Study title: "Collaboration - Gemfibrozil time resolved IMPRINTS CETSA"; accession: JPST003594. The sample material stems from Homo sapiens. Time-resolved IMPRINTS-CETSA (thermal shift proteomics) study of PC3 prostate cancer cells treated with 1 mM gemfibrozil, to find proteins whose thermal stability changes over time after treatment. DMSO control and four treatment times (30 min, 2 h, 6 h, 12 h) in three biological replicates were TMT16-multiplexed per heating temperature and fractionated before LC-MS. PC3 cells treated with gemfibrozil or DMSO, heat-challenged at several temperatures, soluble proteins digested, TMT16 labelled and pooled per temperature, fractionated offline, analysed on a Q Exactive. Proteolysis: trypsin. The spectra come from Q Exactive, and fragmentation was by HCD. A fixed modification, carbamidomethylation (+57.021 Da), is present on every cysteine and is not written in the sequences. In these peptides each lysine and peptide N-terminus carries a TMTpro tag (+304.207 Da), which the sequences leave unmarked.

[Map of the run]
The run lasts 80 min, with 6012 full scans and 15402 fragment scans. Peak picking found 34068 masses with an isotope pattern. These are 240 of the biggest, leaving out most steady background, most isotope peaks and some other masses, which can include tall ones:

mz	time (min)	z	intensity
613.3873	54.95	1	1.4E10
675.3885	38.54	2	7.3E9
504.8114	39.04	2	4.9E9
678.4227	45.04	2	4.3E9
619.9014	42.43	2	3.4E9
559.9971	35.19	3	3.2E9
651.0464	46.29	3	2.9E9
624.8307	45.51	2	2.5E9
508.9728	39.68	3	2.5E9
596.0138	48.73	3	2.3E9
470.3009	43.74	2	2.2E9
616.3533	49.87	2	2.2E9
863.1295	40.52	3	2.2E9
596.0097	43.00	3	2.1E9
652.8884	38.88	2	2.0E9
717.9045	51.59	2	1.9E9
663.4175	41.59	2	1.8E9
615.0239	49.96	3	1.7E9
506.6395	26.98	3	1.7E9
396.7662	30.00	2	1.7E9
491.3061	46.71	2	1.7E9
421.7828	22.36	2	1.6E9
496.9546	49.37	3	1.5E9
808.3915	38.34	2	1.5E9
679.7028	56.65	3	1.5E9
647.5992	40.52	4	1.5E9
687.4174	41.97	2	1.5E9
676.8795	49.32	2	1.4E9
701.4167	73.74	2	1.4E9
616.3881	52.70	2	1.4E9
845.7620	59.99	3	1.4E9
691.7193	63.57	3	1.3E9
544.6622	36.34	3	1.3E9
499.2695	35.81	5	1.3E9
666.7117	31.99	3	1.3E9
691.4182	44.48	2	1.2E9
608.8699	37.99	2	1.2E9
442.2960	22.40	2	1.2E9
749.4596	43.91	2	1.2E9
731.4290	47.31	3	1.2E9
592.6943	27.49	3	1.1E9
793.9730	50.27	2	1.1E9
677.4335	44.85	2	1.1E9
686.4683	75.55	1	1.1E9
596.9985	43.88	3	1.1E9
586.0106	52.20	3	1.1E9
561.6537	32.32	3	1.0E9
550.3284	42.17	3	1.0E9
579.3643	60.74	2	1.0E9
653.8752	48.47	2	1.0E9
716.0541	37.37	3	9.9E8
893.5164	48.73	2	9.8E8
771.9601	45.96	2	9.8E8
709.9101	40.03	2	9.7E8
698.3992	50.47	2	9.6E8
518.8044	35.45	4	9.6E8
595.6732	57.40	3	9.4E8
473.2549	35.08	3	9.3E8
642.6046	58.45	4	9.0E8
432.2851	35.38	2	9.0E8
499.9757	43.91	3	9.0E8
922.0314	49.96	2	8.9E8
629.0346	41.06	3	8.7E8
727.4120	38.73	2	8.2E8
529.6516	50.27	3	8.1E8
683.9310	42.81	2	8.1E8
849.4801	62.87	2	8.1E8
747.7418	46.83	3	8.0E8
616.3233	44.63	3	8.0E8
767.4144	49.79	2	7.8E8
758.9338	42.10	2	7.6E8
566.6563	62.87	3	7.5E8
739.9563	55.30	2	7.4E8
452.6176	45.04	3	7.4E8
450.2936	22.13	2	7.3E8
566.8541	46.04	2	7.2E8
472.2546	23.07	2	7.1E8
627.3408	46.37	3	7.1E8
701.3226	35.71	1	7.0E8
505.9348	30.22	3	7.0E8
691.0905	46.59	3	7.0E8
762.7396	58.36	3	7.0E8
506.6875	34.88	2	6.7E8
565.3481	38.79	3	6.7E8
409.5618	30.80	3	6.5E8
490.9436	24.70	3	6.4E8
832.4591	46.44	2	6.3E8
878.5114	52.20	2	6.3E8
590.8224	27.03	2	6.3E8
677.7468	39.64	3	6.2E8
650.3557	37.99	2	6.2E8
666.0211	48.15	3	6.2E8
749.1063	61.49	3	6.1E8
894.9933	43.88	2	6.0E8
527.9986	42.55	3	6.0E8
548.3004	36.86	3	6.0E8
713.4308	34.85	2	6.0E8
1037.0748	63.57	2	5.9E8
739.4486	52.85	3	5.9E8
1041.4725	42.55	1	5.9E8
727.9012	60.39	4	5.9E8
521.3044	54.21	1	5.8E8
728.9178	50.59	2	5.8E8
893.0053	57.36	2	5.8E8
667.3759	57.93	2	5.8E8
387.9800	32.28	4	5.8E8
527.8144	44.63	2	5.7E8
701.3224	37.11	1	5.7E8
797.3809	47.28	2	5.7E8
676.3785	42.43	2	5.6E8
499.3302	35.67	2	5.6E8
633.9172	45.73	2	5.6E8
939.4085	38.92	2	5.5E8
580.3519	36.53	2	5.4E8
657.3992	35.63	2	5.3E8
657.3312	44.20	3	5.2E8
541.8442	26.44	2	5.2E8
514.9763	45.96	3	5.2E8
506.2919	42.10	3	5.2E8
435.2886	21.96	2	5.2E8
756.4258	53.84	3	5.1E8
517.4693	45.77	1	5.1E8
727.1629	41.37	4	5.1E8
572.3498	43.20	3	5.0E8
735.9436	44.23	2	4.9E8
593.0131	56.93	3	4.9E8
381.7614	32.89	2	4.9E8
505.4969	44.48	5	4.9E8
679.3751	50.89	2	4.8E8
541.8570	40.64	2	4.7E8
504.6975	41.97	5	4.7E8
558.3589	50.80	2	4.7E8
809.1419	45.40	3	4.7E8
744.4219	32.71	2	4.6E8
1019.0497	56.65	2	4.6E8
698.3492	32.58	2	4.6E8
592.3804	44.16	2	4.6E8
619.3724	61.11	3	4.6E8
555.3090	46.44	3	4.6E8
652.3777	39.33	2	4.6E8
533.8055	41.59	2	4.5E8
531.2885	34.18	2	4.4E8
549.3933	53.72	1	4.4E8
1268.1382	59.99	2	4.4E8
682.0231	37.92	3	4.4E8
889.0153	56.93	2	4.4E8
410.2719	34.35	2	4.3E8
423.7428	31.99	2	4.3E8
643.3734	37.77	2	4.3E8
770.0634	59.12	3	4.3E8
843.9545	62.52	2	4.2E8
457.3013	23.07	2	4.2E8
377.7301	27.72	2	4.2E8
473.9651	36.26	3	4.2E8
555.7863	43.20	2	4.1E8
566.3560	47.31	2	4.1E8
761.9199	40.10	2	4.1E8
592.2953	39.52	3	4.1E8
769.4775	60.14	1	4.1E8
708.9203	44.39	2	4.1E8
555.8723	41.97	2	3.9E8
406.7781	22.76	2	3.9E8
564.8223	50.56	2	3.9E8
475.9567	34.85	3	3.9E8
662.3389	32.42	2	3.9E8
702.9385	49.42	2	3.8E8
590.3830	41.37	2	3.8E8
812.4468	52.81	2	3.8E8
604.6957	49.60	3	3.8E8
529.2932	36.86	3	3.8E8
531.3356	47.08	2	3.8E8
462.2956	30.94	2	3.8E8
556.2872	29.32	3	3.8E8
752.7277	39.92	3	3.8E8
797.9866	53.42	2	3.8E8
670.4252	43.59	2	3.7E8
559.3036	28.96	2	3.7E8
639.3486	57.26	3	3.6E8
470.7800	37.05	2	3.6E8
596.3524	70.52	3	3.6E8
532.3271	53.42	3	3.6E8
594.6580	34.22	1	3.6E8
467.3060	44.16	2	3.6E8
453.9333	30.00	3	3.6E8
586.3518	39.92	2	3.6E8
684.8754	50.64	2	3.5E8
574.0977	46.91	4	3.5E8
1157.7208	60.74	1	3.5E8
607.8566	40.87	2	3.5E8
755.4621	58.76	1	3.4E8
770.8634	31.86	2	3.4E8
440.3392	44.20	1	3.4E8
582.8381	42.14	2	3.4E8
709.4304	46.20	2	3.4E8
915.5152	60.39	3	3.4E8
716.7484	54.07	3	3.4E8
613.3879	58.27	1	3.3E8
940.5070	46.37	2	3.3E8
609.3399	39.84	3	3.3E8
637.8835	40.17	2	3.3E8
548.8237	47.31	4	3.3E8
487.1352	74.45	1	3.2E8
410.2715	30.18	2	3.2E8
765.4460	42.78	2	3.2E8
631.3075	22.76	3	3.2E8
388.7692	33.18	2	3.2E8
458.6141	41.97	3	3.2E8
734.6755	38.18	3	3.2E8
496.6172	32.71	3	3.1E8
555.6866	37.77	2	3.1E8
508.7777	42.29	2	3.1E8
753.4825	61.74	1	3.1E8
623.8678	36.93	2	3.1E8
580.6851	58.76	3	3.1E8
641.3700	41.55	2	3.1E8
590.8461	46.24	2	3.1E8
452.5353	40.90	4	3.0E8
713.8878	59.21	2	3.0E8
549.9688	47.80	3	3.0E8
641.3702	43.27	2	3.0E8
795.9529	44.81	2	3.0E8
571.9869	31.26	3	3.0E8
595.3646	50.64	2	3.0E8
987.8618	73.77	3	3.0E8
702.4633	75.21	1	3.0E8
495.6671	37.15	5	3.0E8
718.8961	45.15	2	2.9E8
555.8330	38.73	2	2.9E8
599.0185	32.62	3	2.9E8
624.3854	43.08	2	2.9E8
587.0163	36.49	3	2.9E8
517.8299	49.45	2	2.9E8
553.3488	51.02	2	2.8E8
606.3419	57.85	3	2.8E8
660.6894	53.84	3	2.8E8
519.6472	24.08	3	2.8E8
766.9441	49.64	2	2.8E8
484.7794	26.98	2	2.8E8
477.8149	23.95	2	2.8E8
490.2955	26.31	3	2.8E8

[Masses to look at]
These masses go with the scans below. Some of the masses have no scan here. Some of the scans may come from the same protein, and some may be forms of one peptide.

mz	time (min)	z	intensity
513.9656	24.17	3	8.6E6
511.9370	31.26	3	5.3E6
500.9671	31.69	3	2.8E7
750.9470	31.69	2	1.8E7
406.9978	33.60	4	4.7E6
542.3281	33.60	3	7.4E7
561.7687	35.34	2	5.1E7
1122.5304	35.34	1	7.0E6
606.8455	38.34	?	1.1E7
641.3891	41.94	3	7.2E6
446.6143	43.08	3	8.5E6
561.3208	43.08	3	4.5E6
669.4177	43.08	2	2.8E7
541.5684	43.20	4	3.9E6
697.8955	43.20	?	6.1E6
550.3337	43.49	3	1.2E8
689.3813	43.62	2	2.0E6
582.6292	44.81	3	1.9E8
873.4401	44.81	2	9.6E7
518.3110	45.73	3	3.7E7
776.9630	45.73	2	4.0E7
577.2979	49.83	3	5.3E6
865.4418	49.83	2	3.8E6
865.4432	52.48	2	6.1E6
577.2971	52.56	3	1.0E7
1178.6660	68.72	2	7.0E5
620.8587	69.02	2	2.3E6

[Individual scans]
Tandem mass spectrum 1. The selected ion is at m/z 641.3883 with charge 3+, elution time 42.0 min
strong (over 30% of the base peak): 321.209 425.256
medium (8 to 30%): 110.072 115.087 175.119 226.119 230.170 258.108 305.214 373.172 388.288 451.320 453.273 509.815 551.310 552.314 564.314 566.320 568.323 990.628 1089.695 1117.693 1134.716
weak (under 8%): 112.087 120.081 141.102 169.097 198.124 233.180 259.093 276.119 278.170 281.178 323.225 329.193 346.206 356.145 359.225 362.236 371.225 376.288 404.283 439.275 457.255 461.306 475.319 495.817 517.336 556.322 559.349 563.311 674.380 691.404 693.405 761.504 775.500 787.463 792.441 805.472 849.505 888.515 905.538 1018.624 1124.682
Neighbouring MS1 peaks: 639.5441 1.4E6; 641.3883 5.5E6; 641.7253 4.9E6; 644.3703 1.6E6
Labelled peaks: 276.119 y(2) +QE, 373.172 y(3) +P, 805.472 y(4) +K, 691.404 b(3) +RTE, 346.206 b(3)(2+), 905.538 b(5) +IT, 453.273 b(5)(2+), 1018.624 b(6) +I, 509.815 b(6)(2+), 1117.693 b(7) +V, 559.349 b(7)(2+), 775.500 b(8)(2+) +K, 258.108 y(2)-H2O, 259.093 y(2)-NH3, 356.145 y(3)-NH3, 674.380 b(3)-NH3, 787.463 b(4)-NH3, 888.515 b(5)-NH3, 990.628 a(6), 1089.695 a(7), 112.087 imm R-NH3, 305.214 cleaved tag
Match: RTEITIVKPQE (confidence 0.99)
From: Septin-9 (SEPTIN9, Q9UHD8)

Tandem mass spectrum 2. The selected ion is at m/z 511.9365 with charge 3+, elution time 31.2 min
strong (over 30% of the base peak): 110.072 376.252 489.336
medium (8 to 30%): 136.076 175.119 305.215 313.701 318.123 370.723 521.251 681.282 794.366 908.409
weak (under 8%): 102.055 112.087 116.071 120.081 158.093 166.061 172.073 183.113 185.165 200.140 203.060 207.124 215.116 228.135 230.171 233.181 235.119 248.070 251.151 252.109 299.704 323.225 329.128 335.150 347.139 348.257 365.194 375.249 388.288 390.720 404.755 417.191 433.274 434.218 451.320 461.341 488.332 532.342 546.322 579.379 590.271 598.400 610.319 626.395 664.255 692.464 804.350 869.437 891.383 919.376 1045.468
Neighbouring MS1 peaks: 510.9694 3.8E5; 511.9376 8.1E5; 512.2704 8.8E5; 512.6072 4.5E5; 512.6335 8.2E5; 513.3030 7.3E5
Labelled peaks: 175.119 y(1) +R, 335.150 y(2) +C, 434.218 y(3) +V, 521.251 y(4) +S, 681.282 y(5) +C, 794.366 y(6) +I, 908.409 y(7) +N, 1045.468 y(8) +H, 376.252 b(1) +A, 489.336 b(2) +I, 626.395 b(3) +H, 313.701 b(3)(2+), 370.723 b(4)(2+) +N, 158.093 y(1)-NH3, 318.123 y(2)-NH3, 417.191 y(3)-NH3, 664.255 y(5)-NH3, 891.383 y(7)-NH3, 348.257 a(1), 461.341 a(2), 598.400 a(3), 200.140 NI-CO internal, 228.135 NI internal, 248.070 CS internal, 251.151 IH internal, 252.109 HN internal, 329.128 CSV-H2O internal, 347.139 CSV internal, 365.194 IHN internal, 110.072 imm H, 112.087 imm R-NH3, 305.215 cleaved tag
Match: AIHNICSVCR (confidence 0.99)
From: Transportin-3 (TNPO3, Q9Y5L0)

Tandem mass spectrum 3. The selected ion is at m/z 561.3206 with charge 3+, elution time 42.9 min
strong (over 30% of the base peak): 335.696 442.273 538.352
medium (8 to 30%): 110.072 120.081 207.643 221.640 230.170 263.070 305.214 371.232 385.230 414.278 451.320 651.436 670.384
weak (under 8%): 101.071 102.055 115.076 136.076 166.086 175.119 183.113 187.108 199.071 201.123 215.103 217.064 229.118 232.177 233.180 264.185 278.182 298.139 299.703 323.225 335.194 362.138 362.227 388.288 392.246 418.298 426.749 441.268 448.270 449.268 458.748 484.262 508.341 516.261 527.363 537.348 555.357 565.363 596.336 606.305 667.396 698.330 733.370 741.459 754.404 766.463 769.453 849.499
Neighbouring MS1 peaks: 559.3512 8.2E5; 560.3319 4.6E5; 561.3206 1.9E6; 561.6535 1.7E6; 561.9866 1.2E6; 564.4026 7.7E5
Labelled peaks: 451.320 y(1) +K, 538.352 y(2) +S, 651.436 y(3) +L, 766.463 y(4) +D, 442.273 b(1) +H, 221.640 b(1)(2+), 555.357 b(2) +L, 278.182 b(2)(2+), 670.384 b(3) +D, 335.696 b(3)(2+), 769.453 b(4) +V, 385.230 b(4)(2+), 458.748 b(5)(2+) +M[Oxidation], 516.261 b(6)(2+) +D, 849.499 y(5)-CH4SO, 537.348 b(2)-H2O, 414.278 a(1), 527.363 a(2), 741.459 a(4), 183.113 LS-H2O internal, 187.108 DV-CO internal, 201.123 LS internal, 215.103 DV internal, 229.118 LD internal, 263.070 M[Oxidation]D internal, 362.138 DVM[Oxidation] internal, 110.072 imm H, 305.214 cleaved tag
Match: HLDVM[Oxidation]DLSK (confidence 0.99)
From: Leucine-rich repeat-containing protein 57 (LRRC57, Q8N9N7)

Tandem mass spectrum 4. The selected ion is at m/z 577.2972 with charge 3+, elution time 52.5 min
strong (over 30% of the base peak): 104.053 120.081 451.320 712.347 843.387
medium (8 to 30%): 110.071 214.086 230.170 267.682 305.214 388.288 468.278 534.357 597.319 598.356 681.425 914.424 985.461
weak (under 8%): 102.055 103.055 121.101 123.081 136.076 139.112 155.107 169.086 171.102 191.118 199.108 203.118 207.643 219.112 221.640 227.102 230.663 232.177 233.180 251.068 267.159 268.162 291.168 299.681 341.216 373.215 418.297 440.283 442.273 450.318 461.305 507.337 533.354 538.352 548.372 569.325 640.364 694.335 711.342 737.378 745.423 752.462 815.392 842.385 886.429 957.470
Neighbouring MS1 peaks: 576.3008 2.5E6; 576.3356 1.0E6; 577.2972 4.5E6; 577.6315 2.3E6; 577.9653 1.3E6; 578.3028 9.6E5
Labelled peaks: 451.320 y(1) +K, 598.356 y(2) +M[Oxidation], 299.681 y(2)(2+), 745.423 y(3) +F, 373.215 y(3)(2+), 468.278 b(1) +Y, 597.319 b(2) +E, 712.347 b(3) +D, 843.387 b(4) +M, 914.424 b(5) +A, 985.461 b(6) +A, 534.357 y(2)-CH4SO, 267.682 y(2)-CH4SO(2+), 291.168 y(2)-NH3(2+), 681.425 y(3)-CH4SO, 341.216 y(3)-CH4SO(2+), 752.462 y(4)-CH4SO, 694.335 b(3)-H2O, 440.283 a(1), 569.325 a(2), 815.392 a(4), 886.429 a(5), 957.470 a(6), 191.118 AF-CO internal, 219.112 AF internal, 102.055 imm E, 104.053 imm M, 120.081 imm F, 136.076 imm Y, 305.214 cleaved tag
Match: YEDMAAFM[Oxidation]K (confidence 0.99)
From: 14-3-3 protein sigma (SFN, P31947)

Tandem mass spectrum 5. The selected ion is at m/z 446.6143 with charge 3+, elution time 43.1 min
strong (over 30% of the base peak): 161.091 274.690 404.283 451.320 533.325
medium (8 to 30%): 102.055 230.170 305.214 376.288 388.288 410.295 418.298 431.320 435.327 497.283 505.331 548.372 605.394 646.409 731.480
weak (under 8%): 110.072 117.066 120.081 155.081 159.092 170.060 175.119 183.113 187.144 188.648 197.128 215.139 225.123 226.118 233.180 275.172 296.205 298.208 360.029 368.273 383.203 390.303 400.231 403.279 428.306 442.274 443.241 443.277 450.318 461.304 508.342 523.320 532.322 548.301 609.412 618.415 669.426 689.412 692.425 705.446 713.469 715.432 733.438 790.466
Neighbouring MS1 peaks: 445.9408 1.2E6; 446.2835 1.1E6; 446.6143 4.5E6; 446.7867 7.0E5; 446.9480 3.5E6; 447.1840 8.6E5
Labelled peaks: 451.320 y(1) +K, 548.372 y(2) +P, 274.690 y(2)(2+), 605.394 y(3) +G, 692.425 y(4) +S, 404.283 b(1) +V, 533.325 b(2) +E, 646.409 b(3) +L, 733.438 b(4) +S, 790.466 b(5) +G, 715.432 b(4)-H2O, 376.288 a(1), 505.331 a(2), 618.415 a(3), 705.446 a(4), 155.081 GP internal, 102.055 imm E, 305.214 cleaved tag
Match: VELSGPK (confidence 0.99)
From: Septin-9 (SEPTIN9, Q9UHD8)

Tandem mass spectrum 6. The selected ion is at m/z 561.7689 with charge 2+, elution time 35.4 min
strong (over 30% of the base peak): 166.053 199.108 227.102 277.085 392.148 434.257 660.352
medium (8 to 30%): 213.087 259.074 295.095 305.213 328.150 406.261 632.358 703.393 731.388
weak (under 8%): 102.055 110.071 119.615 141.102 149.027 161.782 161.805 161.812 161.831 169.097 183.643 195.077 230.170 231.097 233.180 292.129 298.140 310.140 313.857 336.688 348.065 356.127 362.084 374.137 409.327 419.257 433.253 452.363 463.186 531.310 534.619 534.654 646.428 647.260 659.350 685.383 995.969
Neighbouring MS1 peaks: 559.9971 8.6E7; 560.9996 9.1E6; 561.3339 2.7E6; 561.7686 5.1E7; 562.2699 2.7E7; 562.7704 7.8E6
Labelled peaks: 166.053 y(1) +M[Oxidation], 295.095 y(2) +E, 392.148 y(3) +P, 463.186 y(4) +A, 434.257 b(1) +E, 531.310 b(2) +P, 660.352 b(3) +E, 731.388 b(4) +A, 231.097 y(2)-CH4SO, 277.085 y(2)-H2O, 328.150 y(3)-CH4SO, 374.137 y(3)-H2O, 406.261 a(1), 632.358 a(3), 703.393 a(4), 141.102 AP-CO internal, 169.097 AP internal, 199.108 PE-CO internal, 227.102 PE internal, 298.140 PEA internal, 102.055 imm E, 305.213 cleaved tag
Match: EPEAPEM[Oxidation] (confidence 0.98)
From: Septin-9 (SEPTIN9, Q9UHD8)

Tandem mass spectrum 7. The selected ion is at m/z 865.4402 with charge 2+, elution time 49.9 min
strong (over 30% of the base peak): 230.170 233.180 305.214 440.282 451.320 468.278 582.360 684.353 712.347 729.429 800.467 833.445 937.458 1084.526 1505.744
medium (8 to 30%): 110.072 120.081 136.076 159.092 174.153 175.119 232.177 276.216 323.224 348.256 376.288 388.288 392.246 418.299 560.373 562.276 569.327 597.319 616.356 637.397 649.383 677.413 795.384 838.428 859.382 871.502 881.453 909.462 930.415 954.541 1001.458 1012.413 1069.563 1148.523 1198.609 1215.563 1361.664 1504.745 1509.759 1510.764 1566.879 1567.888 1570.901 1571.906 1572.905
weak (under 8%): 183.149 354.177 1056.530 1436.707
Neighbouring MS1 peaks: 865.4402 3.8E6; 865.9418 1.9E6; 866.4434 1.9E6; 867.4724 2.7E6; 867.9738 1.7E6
Same neutral mass as scan 4, in a different charge state, but 3 min earlier. A modification may sit on another residue here, which would move the fragments between the two sites. The peaks in common include that scan's b(1), b(2), b(3) and y(1).
Labelled peaks: 451.320 y(1) +K, 582.360 y(2) +M, 729.429 y(3) +F, 800.467 y(4) +A, 871.502 y(5) +A, 468.278 b(1) +Y, 597.319 b(2) +E, 712.347 b(3) +D, 859.382 b(4) +M[Oxidation], 930.415 b(5) +A, 1001.458 b(6) +A, 1148.523 b(7) +F, 954.541 y(6)-CH4SO, 1069.563 y(7)-CH4SO, 1198.609 y(8)-CH4SO, 795.384 b(4)-CH4SO, 937.458 b(6)-CH4SO, 1084.526 b(7)-CH4SO, 1215.563 b(8)-CH4SO, 440.282 a(1), 569.327 a(2), 684.353 a(3), 833.445 prec-CH4SO(2+), 120.081 imm F, 136.076 imm Y, 305.214 cleaved tag
Match: YEDM[Oxidation]AAFMK (confidence 0.99)
From: 14-3-3 protein sigma (SFN, P31947)

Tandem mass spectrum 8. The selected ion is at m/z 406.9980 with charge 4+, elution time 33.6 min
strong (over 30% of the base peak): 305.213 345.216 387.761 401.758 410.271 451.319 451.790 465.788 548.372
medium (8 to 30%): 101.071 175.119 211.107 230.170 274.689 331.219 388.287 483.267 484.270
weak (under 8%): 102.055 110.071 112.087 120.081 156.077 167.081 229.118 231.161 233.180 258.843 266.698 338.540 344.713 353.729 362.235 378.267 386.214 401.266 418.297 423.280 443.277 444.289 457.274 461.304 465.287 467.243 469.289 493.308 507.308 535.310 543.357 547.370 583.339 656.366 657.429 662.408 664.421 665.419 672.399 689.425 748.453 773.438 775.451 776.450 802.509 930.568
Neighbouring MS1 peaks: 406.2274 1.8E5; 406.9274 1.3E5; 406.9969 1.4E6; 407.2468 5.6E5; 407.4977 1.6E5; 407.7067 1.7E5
Labelled peaks: 451.319 y(1) +K, 548.372 y(2) +P, 274.689 y(2)(2+), 231.161 b(1)(2+) +R, 689.425 b(3) +VE, 345.216 b(3)(2+), 802.509 b(4) +I, 401.758 b(4)(2+), 930.568 b(5) +Q, 465.788 b(5)(2+), 543.357 b(2)-NH3, 672.399 b(3)-NH3, 457.274 b(5)-NH3(2+), 211.107 VE-H2O internal, 229.118 VE internal, 101.071 imm Q, 102.055 imm E, 112.087 imm R-NH3, 305.213 cleaved tag
Match: RVEIQM[Oxidation]PK (confidence 0.99)
From: Septin-9 (SEPTIN9, Q9UHD8)

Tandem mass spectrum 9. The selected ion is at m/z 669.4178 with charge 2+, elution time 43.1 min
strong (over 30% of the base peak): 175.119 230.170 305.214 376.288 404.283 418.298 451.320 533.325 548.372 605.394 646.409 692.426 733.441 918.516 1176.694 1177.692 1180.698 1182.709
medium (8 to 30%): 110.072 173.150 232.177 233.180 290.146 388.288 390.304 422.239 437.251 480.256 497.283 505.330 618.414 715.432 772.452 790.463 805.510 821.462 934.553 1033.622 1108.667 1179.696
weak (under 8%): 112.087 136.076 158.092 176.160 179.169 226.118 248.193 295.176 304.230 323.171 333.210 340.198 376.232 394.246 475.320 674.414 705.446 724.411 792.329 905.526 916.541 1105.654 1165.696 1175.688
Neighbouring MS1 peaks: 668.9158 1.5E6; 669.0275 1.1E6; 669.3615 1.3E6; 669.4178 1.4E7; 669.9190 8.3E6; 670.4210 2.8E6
Same neutral mass as scan 5, in a different charge state and at about the same time. Recurring here: that scan's b(2), b(3), b(4), b(5), y(1), y(2), y(3) and y(4).
Labelled peaks: 451.320 y(1) +K, 548.372 y(2) +P, 605.394 y(3) +G, 692.426 y(4) +S, 805.510 y(5) +L, 934.553 y(6) +E, 404.283 b(1) +V, 533.325 b(2) +E, 646.409 b(3) +L, 733.441 b(4) +S, 790.463 b(5) +G, 674.414 y(4)-H2O, 916.541 y(6)-H2O, 715.432 b(4)-H2O, 772.452 b(5)-H2O, 376.288 a(1), 505.330 a(2), 618.414 a(3), 705.446 a(4), 305.214 cleaved tag
Match: VELSGPK (confidence 0.99)
From: Septin-9 (SEPTIN9, Q9UHD8)

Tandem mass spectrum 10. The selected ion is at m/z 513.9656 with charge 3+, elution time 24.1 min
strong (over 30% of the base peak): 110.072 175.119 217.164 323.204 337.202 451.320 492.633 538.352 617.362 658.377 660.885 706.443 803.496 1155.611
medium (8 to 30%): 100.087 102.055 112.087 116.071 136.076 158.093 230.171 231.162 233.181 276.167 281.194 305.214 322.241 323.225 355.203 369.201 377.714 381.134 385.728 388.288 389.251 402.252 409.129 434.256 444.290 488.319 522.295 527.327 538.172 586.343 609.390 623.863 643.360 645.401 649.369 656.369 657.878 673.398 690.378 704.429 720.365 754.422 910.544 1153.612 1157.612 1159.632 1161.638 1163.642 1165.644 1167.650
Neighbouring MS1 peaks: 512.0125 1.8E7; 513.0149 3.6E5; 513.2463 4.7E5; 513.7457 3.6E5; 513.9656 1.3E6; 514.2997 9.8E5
Labelled peaks: 451.320 y(1) +K, 538.352 y(2) +S, 609.390 y(3) +A, 706.443 y(4) +P, 803.496 y(5) +P, 402.252 y(5)(2+), 231.162 b(1)(2+) +R, 369.201 b(3)(2+) +M[Oxidation]E, 673.398 b(3)-CH4SO, 720.365 b(3)-NH3, 492.633 prec-CH4SO(3+), 102.055 imm E, 112.087 imm R-NH3, 305.214 cleaved tag
Match: RM[Oxidation]EPPASK (confidence 0.99)
From: Septin-9 (SEPTIN9, Q9UHD8)

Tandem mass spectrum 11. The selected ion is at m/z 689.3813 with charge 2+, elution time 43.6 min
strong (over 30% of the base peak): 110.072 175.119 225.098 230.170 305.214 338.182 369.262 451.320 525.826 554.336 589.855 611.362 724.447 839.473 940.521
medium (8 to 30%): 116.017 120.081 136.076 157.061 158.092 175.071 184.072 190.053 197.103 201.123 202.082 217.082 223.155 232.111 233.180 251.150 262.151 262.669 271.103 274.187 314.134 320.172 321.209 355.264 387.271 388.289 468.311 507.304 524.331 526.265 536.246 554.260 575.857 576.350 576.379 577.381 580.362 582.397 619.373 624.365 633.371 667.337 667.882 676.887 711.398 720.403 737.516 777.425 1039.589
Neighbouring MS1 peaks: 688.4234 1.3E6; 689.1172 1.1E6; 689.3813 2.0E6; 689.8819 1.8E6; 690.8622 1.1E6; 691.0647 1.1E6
Labelled peaks: no ion series assigned
Match: none found
Part of the spectrum fits: KPTDGASSSNCVTDISHLVR, 4+, precursor 688.87. Ions: 175.119 y(1), 274.187 y(2), 387.271 y(3), 524.331 y(4), 611.362 y(5), 724.447 y(6), 839.473 y(7), 940.521 y(8), 1039.589 y(9)

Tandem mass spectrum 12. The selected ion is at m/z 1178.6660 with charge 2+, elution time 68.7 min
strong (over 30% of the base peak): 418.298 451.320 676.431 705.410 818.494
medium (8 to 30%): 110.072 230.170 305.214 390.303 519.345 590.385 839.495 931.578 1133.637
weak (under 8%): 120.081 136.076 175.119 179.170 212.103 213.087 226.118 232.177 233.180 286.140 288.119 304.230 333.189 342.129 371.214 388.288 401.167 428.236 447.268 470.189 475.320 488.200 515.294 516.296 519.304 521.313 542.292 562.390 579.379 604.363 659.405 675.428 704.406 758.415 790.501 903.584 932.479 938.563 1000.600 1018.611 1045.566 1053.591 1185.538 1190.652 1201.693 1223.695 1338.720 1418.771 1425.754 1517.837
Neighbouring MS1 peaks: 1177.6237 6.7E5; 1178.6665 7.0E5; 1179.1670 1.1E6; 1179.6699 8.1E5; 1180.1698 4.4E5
Labelled peaks: 451.320 y(1) +K, 579.379 y(2) +Q, 676.431 y(3) +P, 839.495 y(4) +Y, 938.563 y(5) +V, 1053.591 y(6) +D, 1223.695 y(8) +GI, 1338.720 y(9) +N[Deamidated], 1425.754 y(10) +S, 418.298 b(1) +I, 519.345 b(2) +T, 590.385 b(3) +A, 705.410 b(4) +D, 818.494 b(5) +L, 931.578 b(6) +L, 1018.611 b(7) +S, 1133.637 b(8) +N[Deamidated], 1190.652 b(9) +G, 1418.771 b(11) +ID, 1517.837 b(12) +V, 659.405 y(3)-NH3, 1000.600 b(7)-H2O, 390.303 a(1), 562.390 a(3), 790.501 a(5), 903.584 a(6), 226.118 PQ internal, 286.140 N[Deamidated]GI internal, 288.119 TAD internal, 401.167 N[Deamidated]GID internal, 136.076 imm Y, 305.214 cleaved tag
Match: ITADLLSN[Deamidated]GIDVYPQK (confidence 0.99)
From: Septin-9 (SEPTIN9, Q9UHD8)

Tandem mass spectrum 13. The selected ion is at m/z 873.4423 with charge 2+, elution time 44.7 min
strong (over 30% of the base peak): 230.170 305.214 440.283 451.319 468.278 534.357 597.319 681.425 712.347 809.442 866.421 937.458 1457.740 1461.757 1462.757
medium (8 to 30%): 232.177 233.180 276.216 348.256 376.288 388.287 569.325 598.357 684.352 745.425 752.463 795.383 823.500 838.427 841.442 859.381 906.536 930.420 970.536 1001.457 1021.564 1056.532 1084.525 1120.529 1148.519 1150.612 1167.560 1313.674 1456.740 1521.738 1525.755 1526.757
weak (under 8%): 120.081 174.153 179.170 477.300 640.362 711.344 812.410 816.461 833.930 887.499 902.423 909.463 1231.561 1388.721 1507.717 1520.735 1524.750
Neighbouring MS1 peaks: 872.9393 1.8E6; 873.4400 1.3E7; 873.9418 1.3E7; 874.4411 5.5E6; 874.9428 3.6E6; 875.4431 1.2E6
Compared with scan 4, this peptide measures about 16.00 Da heavier. Shared peaks include scan 4's b(1), b(2), b(3), y(1), y(2) and y(3). Moved by the same mass: scan 4's b(4) to 859.381, b(5) to 930.420, b(6) to 1001.457.
Labelled peaks: 451.319 y(1) +K, 598.357 y(2) +M[Oxidation], 745.425 y(3) +F, 816.461 y(4) +A, 887.499 y(5) +A, 468.278 b(1) +Y, 597.319 b(2) +E, 712.347 b(3) +D, 859.381 b(4) +M[Oxidation], 930.420 b(5) +A, 1001.457 b(6) +A, 1148.519 b(7) +F, 534.357 y(2)-CH4SO, 681.425 y(3)-CH4SO, 752.463 y(4)-CH4SO, 823.500 y(5)-CH4SO, 970.536 y(6)-CH4SO, 795.383 b(4)-CH4SO, 866.421 b(5)-CH4SO, 937.458 b(6)-CH4SO, 1084.525 b(7)-CH4SO, 1231.561 b(8)-CH4SO, 440.283 a(1), 569.325 a(2), 684.352 a(3), 902.423 a(5), 1120.529 a(7), 841.442 prec-CH4SO(2+), 120.081 imm F, 305.214 cleaved tag
Match: YEDM[Oxidation]AAFM[Oxidation]K (confidence 0.99)
From: 14-3-3 protein sigma (SFN, P31947)

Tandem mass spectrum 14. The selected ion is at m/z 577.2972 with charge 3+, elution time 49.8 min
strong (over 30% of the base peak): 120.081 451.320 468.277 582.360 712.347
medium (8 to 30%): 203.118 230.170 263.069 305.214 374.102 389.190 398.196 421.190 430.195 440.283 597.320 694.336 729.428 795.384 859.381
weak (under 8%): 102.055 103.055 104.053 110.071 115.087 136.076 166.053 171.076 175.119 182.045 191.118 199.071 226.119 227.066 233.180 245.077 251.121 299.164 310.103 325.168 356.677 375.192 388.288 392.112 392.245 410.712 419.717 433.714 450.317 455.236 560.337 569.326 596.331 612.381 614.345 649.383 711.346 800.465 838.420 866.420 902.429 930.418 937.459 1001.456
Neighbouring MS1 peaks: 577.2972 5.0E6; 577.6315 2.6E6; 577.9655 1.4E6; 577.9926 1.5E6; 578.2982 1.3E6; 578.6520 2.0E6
Same precursor as scan 4, but 3 min earlier. A modification may sit on another residue here, which would move the fragments between the two sites. Recurring here: that scan's b(1), b(2), b(3) and y(1).
Labelled peaks: 451.320 y(1) +K, 582.360 y(2) +M, 729.428 y(3) +F, 800.465 y(4) +A, 468.277 b(1) +Y, 597.320 b(2) +E, 712.347 b(3) +D, 859.381 b(4) +M[Oxidation], 930.418 b(5) +A, 1001.456 b(6) +A, 694.336 b(3)-H2O, 795.384 b(4)-CH4SO, 866.420 b(5)-CH4SO, 937.459 b(6)-CH4SO, 440.283 a(1), 569.326 a(2), 902.429 a(5), 227.066 ED-H2O internal, 245.077 ED internal, 263.069 DM[Oxidation] internal, 374.102 EDM[Oxidation]-H2O internal, 392.112 EDM[Oxidation] internal, 421.190 AAFM internal, 102.055 imm E, 104.053 imm M, 120.081 imm F, 136.076 imm Y, 305.214 cleaved tag
Match: YEDM[Oxidation]AAFMK (confidence 0.99)
From: 14-3-3 protein sigma (SFN, P31947)

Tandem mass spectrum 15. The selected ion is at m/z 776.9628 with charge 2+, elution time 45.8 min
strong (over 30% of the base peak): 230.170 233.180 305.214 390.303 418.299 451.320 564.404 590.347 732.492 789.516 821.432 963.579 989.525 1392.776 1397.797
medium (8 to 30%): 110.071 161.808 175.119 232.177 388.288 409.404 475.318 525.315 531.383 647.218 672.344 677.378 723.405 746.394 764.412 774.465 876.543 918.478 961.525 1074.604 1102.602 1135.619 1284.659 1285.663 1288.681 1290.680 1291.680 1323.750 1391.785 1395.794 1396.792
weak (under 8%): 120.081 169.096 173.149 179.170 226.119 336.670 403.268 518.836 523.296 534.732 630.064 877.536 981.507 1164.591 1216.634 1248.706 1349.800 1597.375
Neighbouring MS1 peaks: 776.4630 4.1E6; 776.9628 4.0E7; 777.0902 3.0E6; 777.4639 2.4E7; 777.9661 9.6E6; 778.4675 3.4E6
Labelled peaks: 451.320 y(1) +K, 564.404 y(2) +L, 732.492 y(4) +PA, 789.516 y(5) +G, 876.543 y(6) +S, 963.579 y(7) +S, 1135.619 y(9) +GD, 418.299 b(1) +L, 475.318 b(2) +G, 590.347 b(3) +D, 677.378 b(4) +S, 764.412 b(5) +S, 821.432 b(6) +G, 918.478 b(7) +P, 989.525 b(8) +A, 1102.602 b(9) +L, 746.394 b(5)-H2O, 390.303 a(1), 961.525 a(8), 1074.604 a(9), 169.096 PA internal, 226.119 GPA internal, 305.214 cleaved tag
Match: LGDSSGPALK (confidence 0.99)
From: Septin-9 (SEPTIN9, Q9UHD8)

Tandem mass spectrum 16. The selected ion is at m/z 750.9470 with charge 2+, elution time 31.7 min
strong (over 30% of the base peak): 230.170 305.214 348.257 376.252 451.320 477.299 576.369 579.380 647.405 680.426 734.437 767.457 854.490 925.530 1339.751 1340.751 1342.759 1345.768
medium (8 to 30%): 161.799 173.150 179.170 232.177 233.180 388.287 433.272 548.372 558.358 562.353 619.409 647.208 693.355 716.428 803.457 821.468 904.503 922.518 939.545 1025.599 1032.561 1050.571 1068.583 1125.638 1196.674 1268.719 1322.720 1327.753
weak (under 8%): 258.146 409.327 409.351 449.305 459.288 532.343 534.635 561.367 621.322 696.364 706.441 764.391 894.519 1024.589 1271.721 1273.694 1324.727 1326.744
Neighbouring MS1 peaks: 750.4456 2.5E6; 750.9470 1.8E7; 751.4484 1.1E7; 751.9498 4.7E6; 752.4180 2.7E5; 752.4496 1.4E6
Labelled peaks: 451.320 y(1) +K, 579.380 y(2) +Q, 680.426 y(3) +T, 767.457 y(4) +S, 854.490 y(5) +S, 925.530 y(6) +A, 1024.589 y(7) +V, 1125.638 y(8) +T, 376.252 b(1) +A, 477.299 b(2) +T, 576.369 b(3) +V, 647.405 b(4) +A, 734.437 b(5) +S, 821.468 b(6) +S, 922.518 b(7) +T, 1050.571 b(8) +Q, 561.367 y(2)-H2O, 562.353 y(2)-NH3, 459.288 b(2)-H2O, 558.358 b(3)-H2O, 716.428 b(5)-H2O, 803.457 b(6)-H2O, 904.503 b(7)-H2O, 1032.561 b(8)-H2O, 348.257 a(1), 449.305 a(2), 548.372 a(3), 619.409 a(4), 706.441 a(5), 894.519 a(7), 258.146 VAS internal, 305.214 cleaved tag, 1025.599 y(7)+i
Match: ATVASSTQK (confidence 0.99)
From: Septin-9 (SEPTIN9, Q9UHD8)

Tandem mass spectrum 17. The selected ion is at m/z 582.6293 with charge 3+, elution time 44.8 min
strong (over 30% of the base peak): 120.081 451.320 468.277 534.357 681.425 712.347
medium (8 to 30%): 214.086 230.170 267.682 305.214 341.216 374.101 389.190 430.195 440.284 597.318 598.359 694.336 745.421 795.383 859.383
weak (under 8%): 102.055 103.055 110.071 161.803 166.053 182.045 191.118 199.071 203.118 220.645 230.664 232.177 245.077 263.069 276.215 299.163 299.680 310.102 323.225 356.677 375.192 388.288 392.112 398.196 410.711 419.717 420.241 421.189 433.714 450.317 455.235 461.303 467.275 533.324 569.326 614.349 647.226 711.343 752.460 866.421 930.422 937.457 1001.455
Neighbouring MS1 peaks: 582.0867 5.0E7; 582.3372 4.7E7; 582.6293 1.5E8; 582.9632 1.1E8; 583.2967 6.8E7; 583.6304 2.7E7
Same neutral mass as scan 13, at another charge and at about the same time. Recurring here: that scan's b(2), b(3), b(4), b(5), b(6), y(1), y(2) and y(3).
Labelled peaks: 451.320 y(1) +K, 598.359 y(2) +M[Oxidation], 299.680 y(2)(2+), 745.421 y(3) +F, 468.277 b(1) +Y, 597.318 b(2) +E, 712.347 b(3) +D, 859.383 b(4) +M[Oxidation], 930.422 b(5) +A, 1001.455 b(6) +A, 534.357 y(2)-CH4SO, 267.682 y(2)-CH4SO(2+), 681.425 y(3)-CH4SO, 752.460 y(4)-CH4SO, 694.336 b(3)-H2O, 795.383 b(4)-CH4SO, 866.421 b(5)-CH4SO, 937.457 b(6)-CH4SO, 440.284 a(1), 569.326 a(2), 245.077 ED internal, 263.069 DM[Oxidation] internal, 374.101 EDM[Oxidation]-H2O internal, 392.112 EDM[Oxidation] internal, 102.055 imm E, 120.081 imm F, 305.214 cleaved tag
Match: YEDM[Oxidation]AAFM[Oxidation]K (confidence 0.99)
From: 14-3-3 protein sigma (SFN, P31947)

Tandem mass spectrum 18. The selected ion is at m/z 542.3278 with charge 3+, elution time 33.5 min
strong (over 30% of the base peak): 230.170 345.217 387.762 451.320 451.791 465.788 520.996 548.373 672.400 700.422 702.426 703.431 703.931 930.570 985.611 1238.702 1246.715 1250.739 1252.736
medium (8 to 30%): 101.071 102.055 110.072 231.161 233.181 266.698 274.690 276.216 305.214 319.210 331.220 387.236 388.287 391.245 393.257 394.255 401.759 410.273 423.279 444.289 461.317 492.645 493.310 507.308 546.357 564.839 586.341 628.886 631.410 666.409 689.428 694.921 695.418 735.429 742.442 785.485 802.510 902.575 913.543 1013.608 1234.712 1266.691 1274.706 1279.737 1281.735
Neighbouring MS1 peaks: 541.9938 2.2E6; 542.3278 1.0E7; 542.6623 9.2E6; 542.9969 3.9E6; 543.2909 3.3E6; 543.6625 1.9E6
Same neutral mass as scan 8, at another charge and at about the same time. The peaks in common include scan 8's b(3)(2+), b(4), b(4)(2+), b(5), b(5)(2+), y(1), y(2) and y(2)(2+).
Labelled peaks: 451.320 y(1) +K, 548.373 y(2) +P, 274.690 y(2)(2+), 461.317 b(1) +R, 231.161 b(1)(2+), 689.428 b(3) +VE, 345.217 b(3)(2+), 802.510 b(4) +I, 401.759 b(4)(2+), 930.570 b(5) +Q, 465.788 b(5)(2+), 631.410 y(3)-CH4SO, 672.400 b(3)-NH3, 785.485 b(4)-NH3, 913.543 b(5)-NH3, 1013.608 b(6)-CH4SO, 902.575 a(5), 520.996 prec-CH4SO(3+), 101.071 imm Q, 102.055 imm E, 305.214 cleaved tag
Match: RVEIQM[Oxidation]PK (confidence 0.99)
From: Septin-9 (SEPTIN9, Q9UHD8)

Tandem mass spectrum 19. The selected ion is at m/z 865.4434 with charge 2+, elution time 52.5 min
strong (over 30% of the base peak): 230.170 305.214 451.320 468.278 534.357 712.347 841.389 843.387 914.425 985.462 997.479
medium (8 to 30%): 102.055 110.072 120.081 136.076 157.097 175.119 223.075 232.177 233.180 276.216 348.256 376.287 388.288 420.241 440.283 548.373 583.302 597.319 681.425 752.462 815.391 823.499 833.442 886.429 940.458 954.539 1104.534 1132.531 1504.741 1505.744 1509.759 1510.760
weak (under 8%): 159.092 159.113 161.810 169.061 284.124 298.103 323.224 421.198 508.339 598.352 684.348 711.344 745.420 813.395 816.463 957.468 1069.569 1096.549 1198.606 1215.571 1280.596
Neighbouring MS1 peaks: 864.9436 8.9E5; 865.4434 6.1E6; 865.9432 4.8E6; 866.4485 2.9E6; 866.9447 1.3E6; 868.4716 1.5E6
The same neutral mass as scan 4, at another charge and at about the same time. The peaks in common include that scan's b(2), b(3), b(4), b(5), b(6), y(1), y(2) and y(3).
Labelled peaks: 451.320 y(1) +K, 598.352 y(2) +M[Oxidation], 745.420 y(3) +F, 816.463 y(4) +A, 468.278 b(1) +Y, 597.319 b(2) +E, 712.347 b(3) +D, 843.387 b(4) +M, 914.425 b(5) +A, 985.462 b(6) +A, 1132.531 b(7) +F, 534.357 y(2)-CH4SO, 681.425 y(3)-CH4SO, 752.462 y(4)-CH4SO, 823.499 y(5)-CH4SO, 954.539 y(6)-CH4SO, 1069.569 y(7)-CH4SO, 1198.606 y(8)-CH4SO, 1215.571 b(8)-CH4SO, 440.283 a(1), 684.348 a(3), 815.391 a(4), 886.429 a(5), 957.468 a(6), 1104.534 a(7), 833.442 prec-CH4SO(2+), 102.055 imm E, 120.081 imm F, 136.076 imm Y, 305.214 cleaved tag
Match: YEDMAAFM[Oxidation]K (confidence 0.99)
From: 14-3-3 protein sigma (SFN, P31947)

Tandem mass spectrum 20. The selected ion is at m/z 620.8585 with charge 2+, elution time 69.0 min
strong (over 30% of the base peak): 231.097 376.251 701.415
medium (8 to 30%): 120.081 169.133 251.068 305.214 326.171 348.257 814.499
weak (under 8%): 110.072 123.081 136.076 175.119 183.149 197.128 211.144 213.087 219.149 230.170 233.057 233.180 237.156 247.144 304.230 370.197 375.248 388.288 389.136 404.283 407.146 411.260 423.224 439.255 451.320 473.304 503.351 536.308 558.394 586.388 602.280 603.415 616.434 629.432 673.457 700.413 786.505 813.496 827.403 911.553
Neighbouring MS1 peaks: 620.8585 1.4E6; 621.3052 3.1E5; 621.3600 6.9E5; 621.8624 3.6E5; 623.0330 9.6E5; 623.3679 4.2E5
Labelled peaks: 231.097 y(2) +PD, 376.251 b(1) +A, 473.304 b(2) +P, 586.388 b(3) +L, 701.415 b(4) +D, 814.499 b(5) +I, 911.553 b(6) +P, 213.087 y(2)-H2O, 348.257 a(1), 558.394 a(3), 786.505 a(5), 169.133 PV-CO internal, 183.149 PL-CO internal, 197.128 PV internal, 211.144 PL internal, 326.171 PLD internal, 439.255 PLDI internal, 536.308 PLDIP internal, 305.214 cleaved tag
Match: APLDIPVPD (confidence 0.99)
From: Proteasome activator complex subunit 1 (PSME1, Q06323)

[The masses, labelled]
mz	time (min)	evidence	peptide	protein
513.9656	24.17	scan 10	RM[Oxidation]EPPASK	SEPTIN9
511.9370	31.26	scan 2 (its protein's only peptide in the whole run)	AIHNICSVCR	TNPO3 (rests on one peptide)
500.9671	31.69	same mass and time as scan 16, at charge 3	ATVASSTQK	SEPTIN9
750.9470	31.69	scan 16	ATVASSTQK	SEPTIN9
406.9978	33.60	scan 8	RVEIQM[Oxidation]PK	SEPTIN9
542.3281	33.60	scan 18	RVEIQM[Oxidation]PK	SEPTIN9
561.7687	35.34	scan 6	EPEAPEM[Oxidation]	SEPTIN9
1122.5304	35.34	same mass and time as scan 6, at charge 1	EPEAPEM[Oxidation]	SEPTIN9
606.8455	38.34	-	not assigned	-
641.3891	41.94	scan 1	RTEITIVKPQE	SEPTIN9
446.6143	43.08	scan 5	VELSGPK	SEPTIN9
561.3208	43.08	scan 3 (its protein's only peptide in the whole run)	HLDVM[Oxidation]DLSK	LRRC57 (rests on one peptide)
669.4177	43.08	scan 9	VELSGPK	SEPTIN9
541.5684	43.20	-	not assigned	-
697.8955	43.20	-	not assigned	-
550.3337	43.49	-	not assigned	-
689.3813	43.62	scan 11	not assigned	-
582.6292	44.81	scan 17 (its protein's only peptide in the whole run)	YEDM[Oxidation]AAFM[Oxidation]K	SFN (rests on one peptide)
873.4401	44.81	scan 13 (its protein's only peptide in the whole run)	YEDM[Oxidation]AAFM[Oxidation]K	SFN (rests on one peptide)
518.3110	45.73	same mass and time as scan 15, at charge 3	LGDSSGPALK	SEPTIN9
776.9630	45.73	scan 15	LGDSSGPALK	SEPTIN9
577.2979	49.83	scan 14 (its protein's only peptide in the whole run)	YEDM[Oxidation]AAFMK	SFN (rests on one peptide)
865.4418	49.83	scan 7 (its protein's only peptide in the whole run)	YEDM[Oxidation]AAFMK	SFN (rests on one peptide)
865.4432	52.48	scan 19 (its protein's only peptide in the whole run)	YEDMAAFM[Oxidation]K	SFN (rests on one peptide)
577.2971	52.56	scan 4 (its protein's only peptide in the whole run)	YEDMAAFM[Oxidation]K	SFN (rests on one peptide)
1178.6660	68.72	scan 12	ITADLLSN[Deamidated]GIDVYPQK	SEPTIN9
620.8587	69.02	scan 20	APLDIPVPD	PSME1

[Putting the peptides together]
- Scans 1, 5, 6, 8, 9, 10, 12, 15, 16 and 18: 8 peptides of Septin-9 (SEPTIN9, Q9UHD8). These scans cover residues 19-28, 54-62, 93-99, 149-159, 164-171, 187-194, 461-476 and 580-586 of its 586 residues.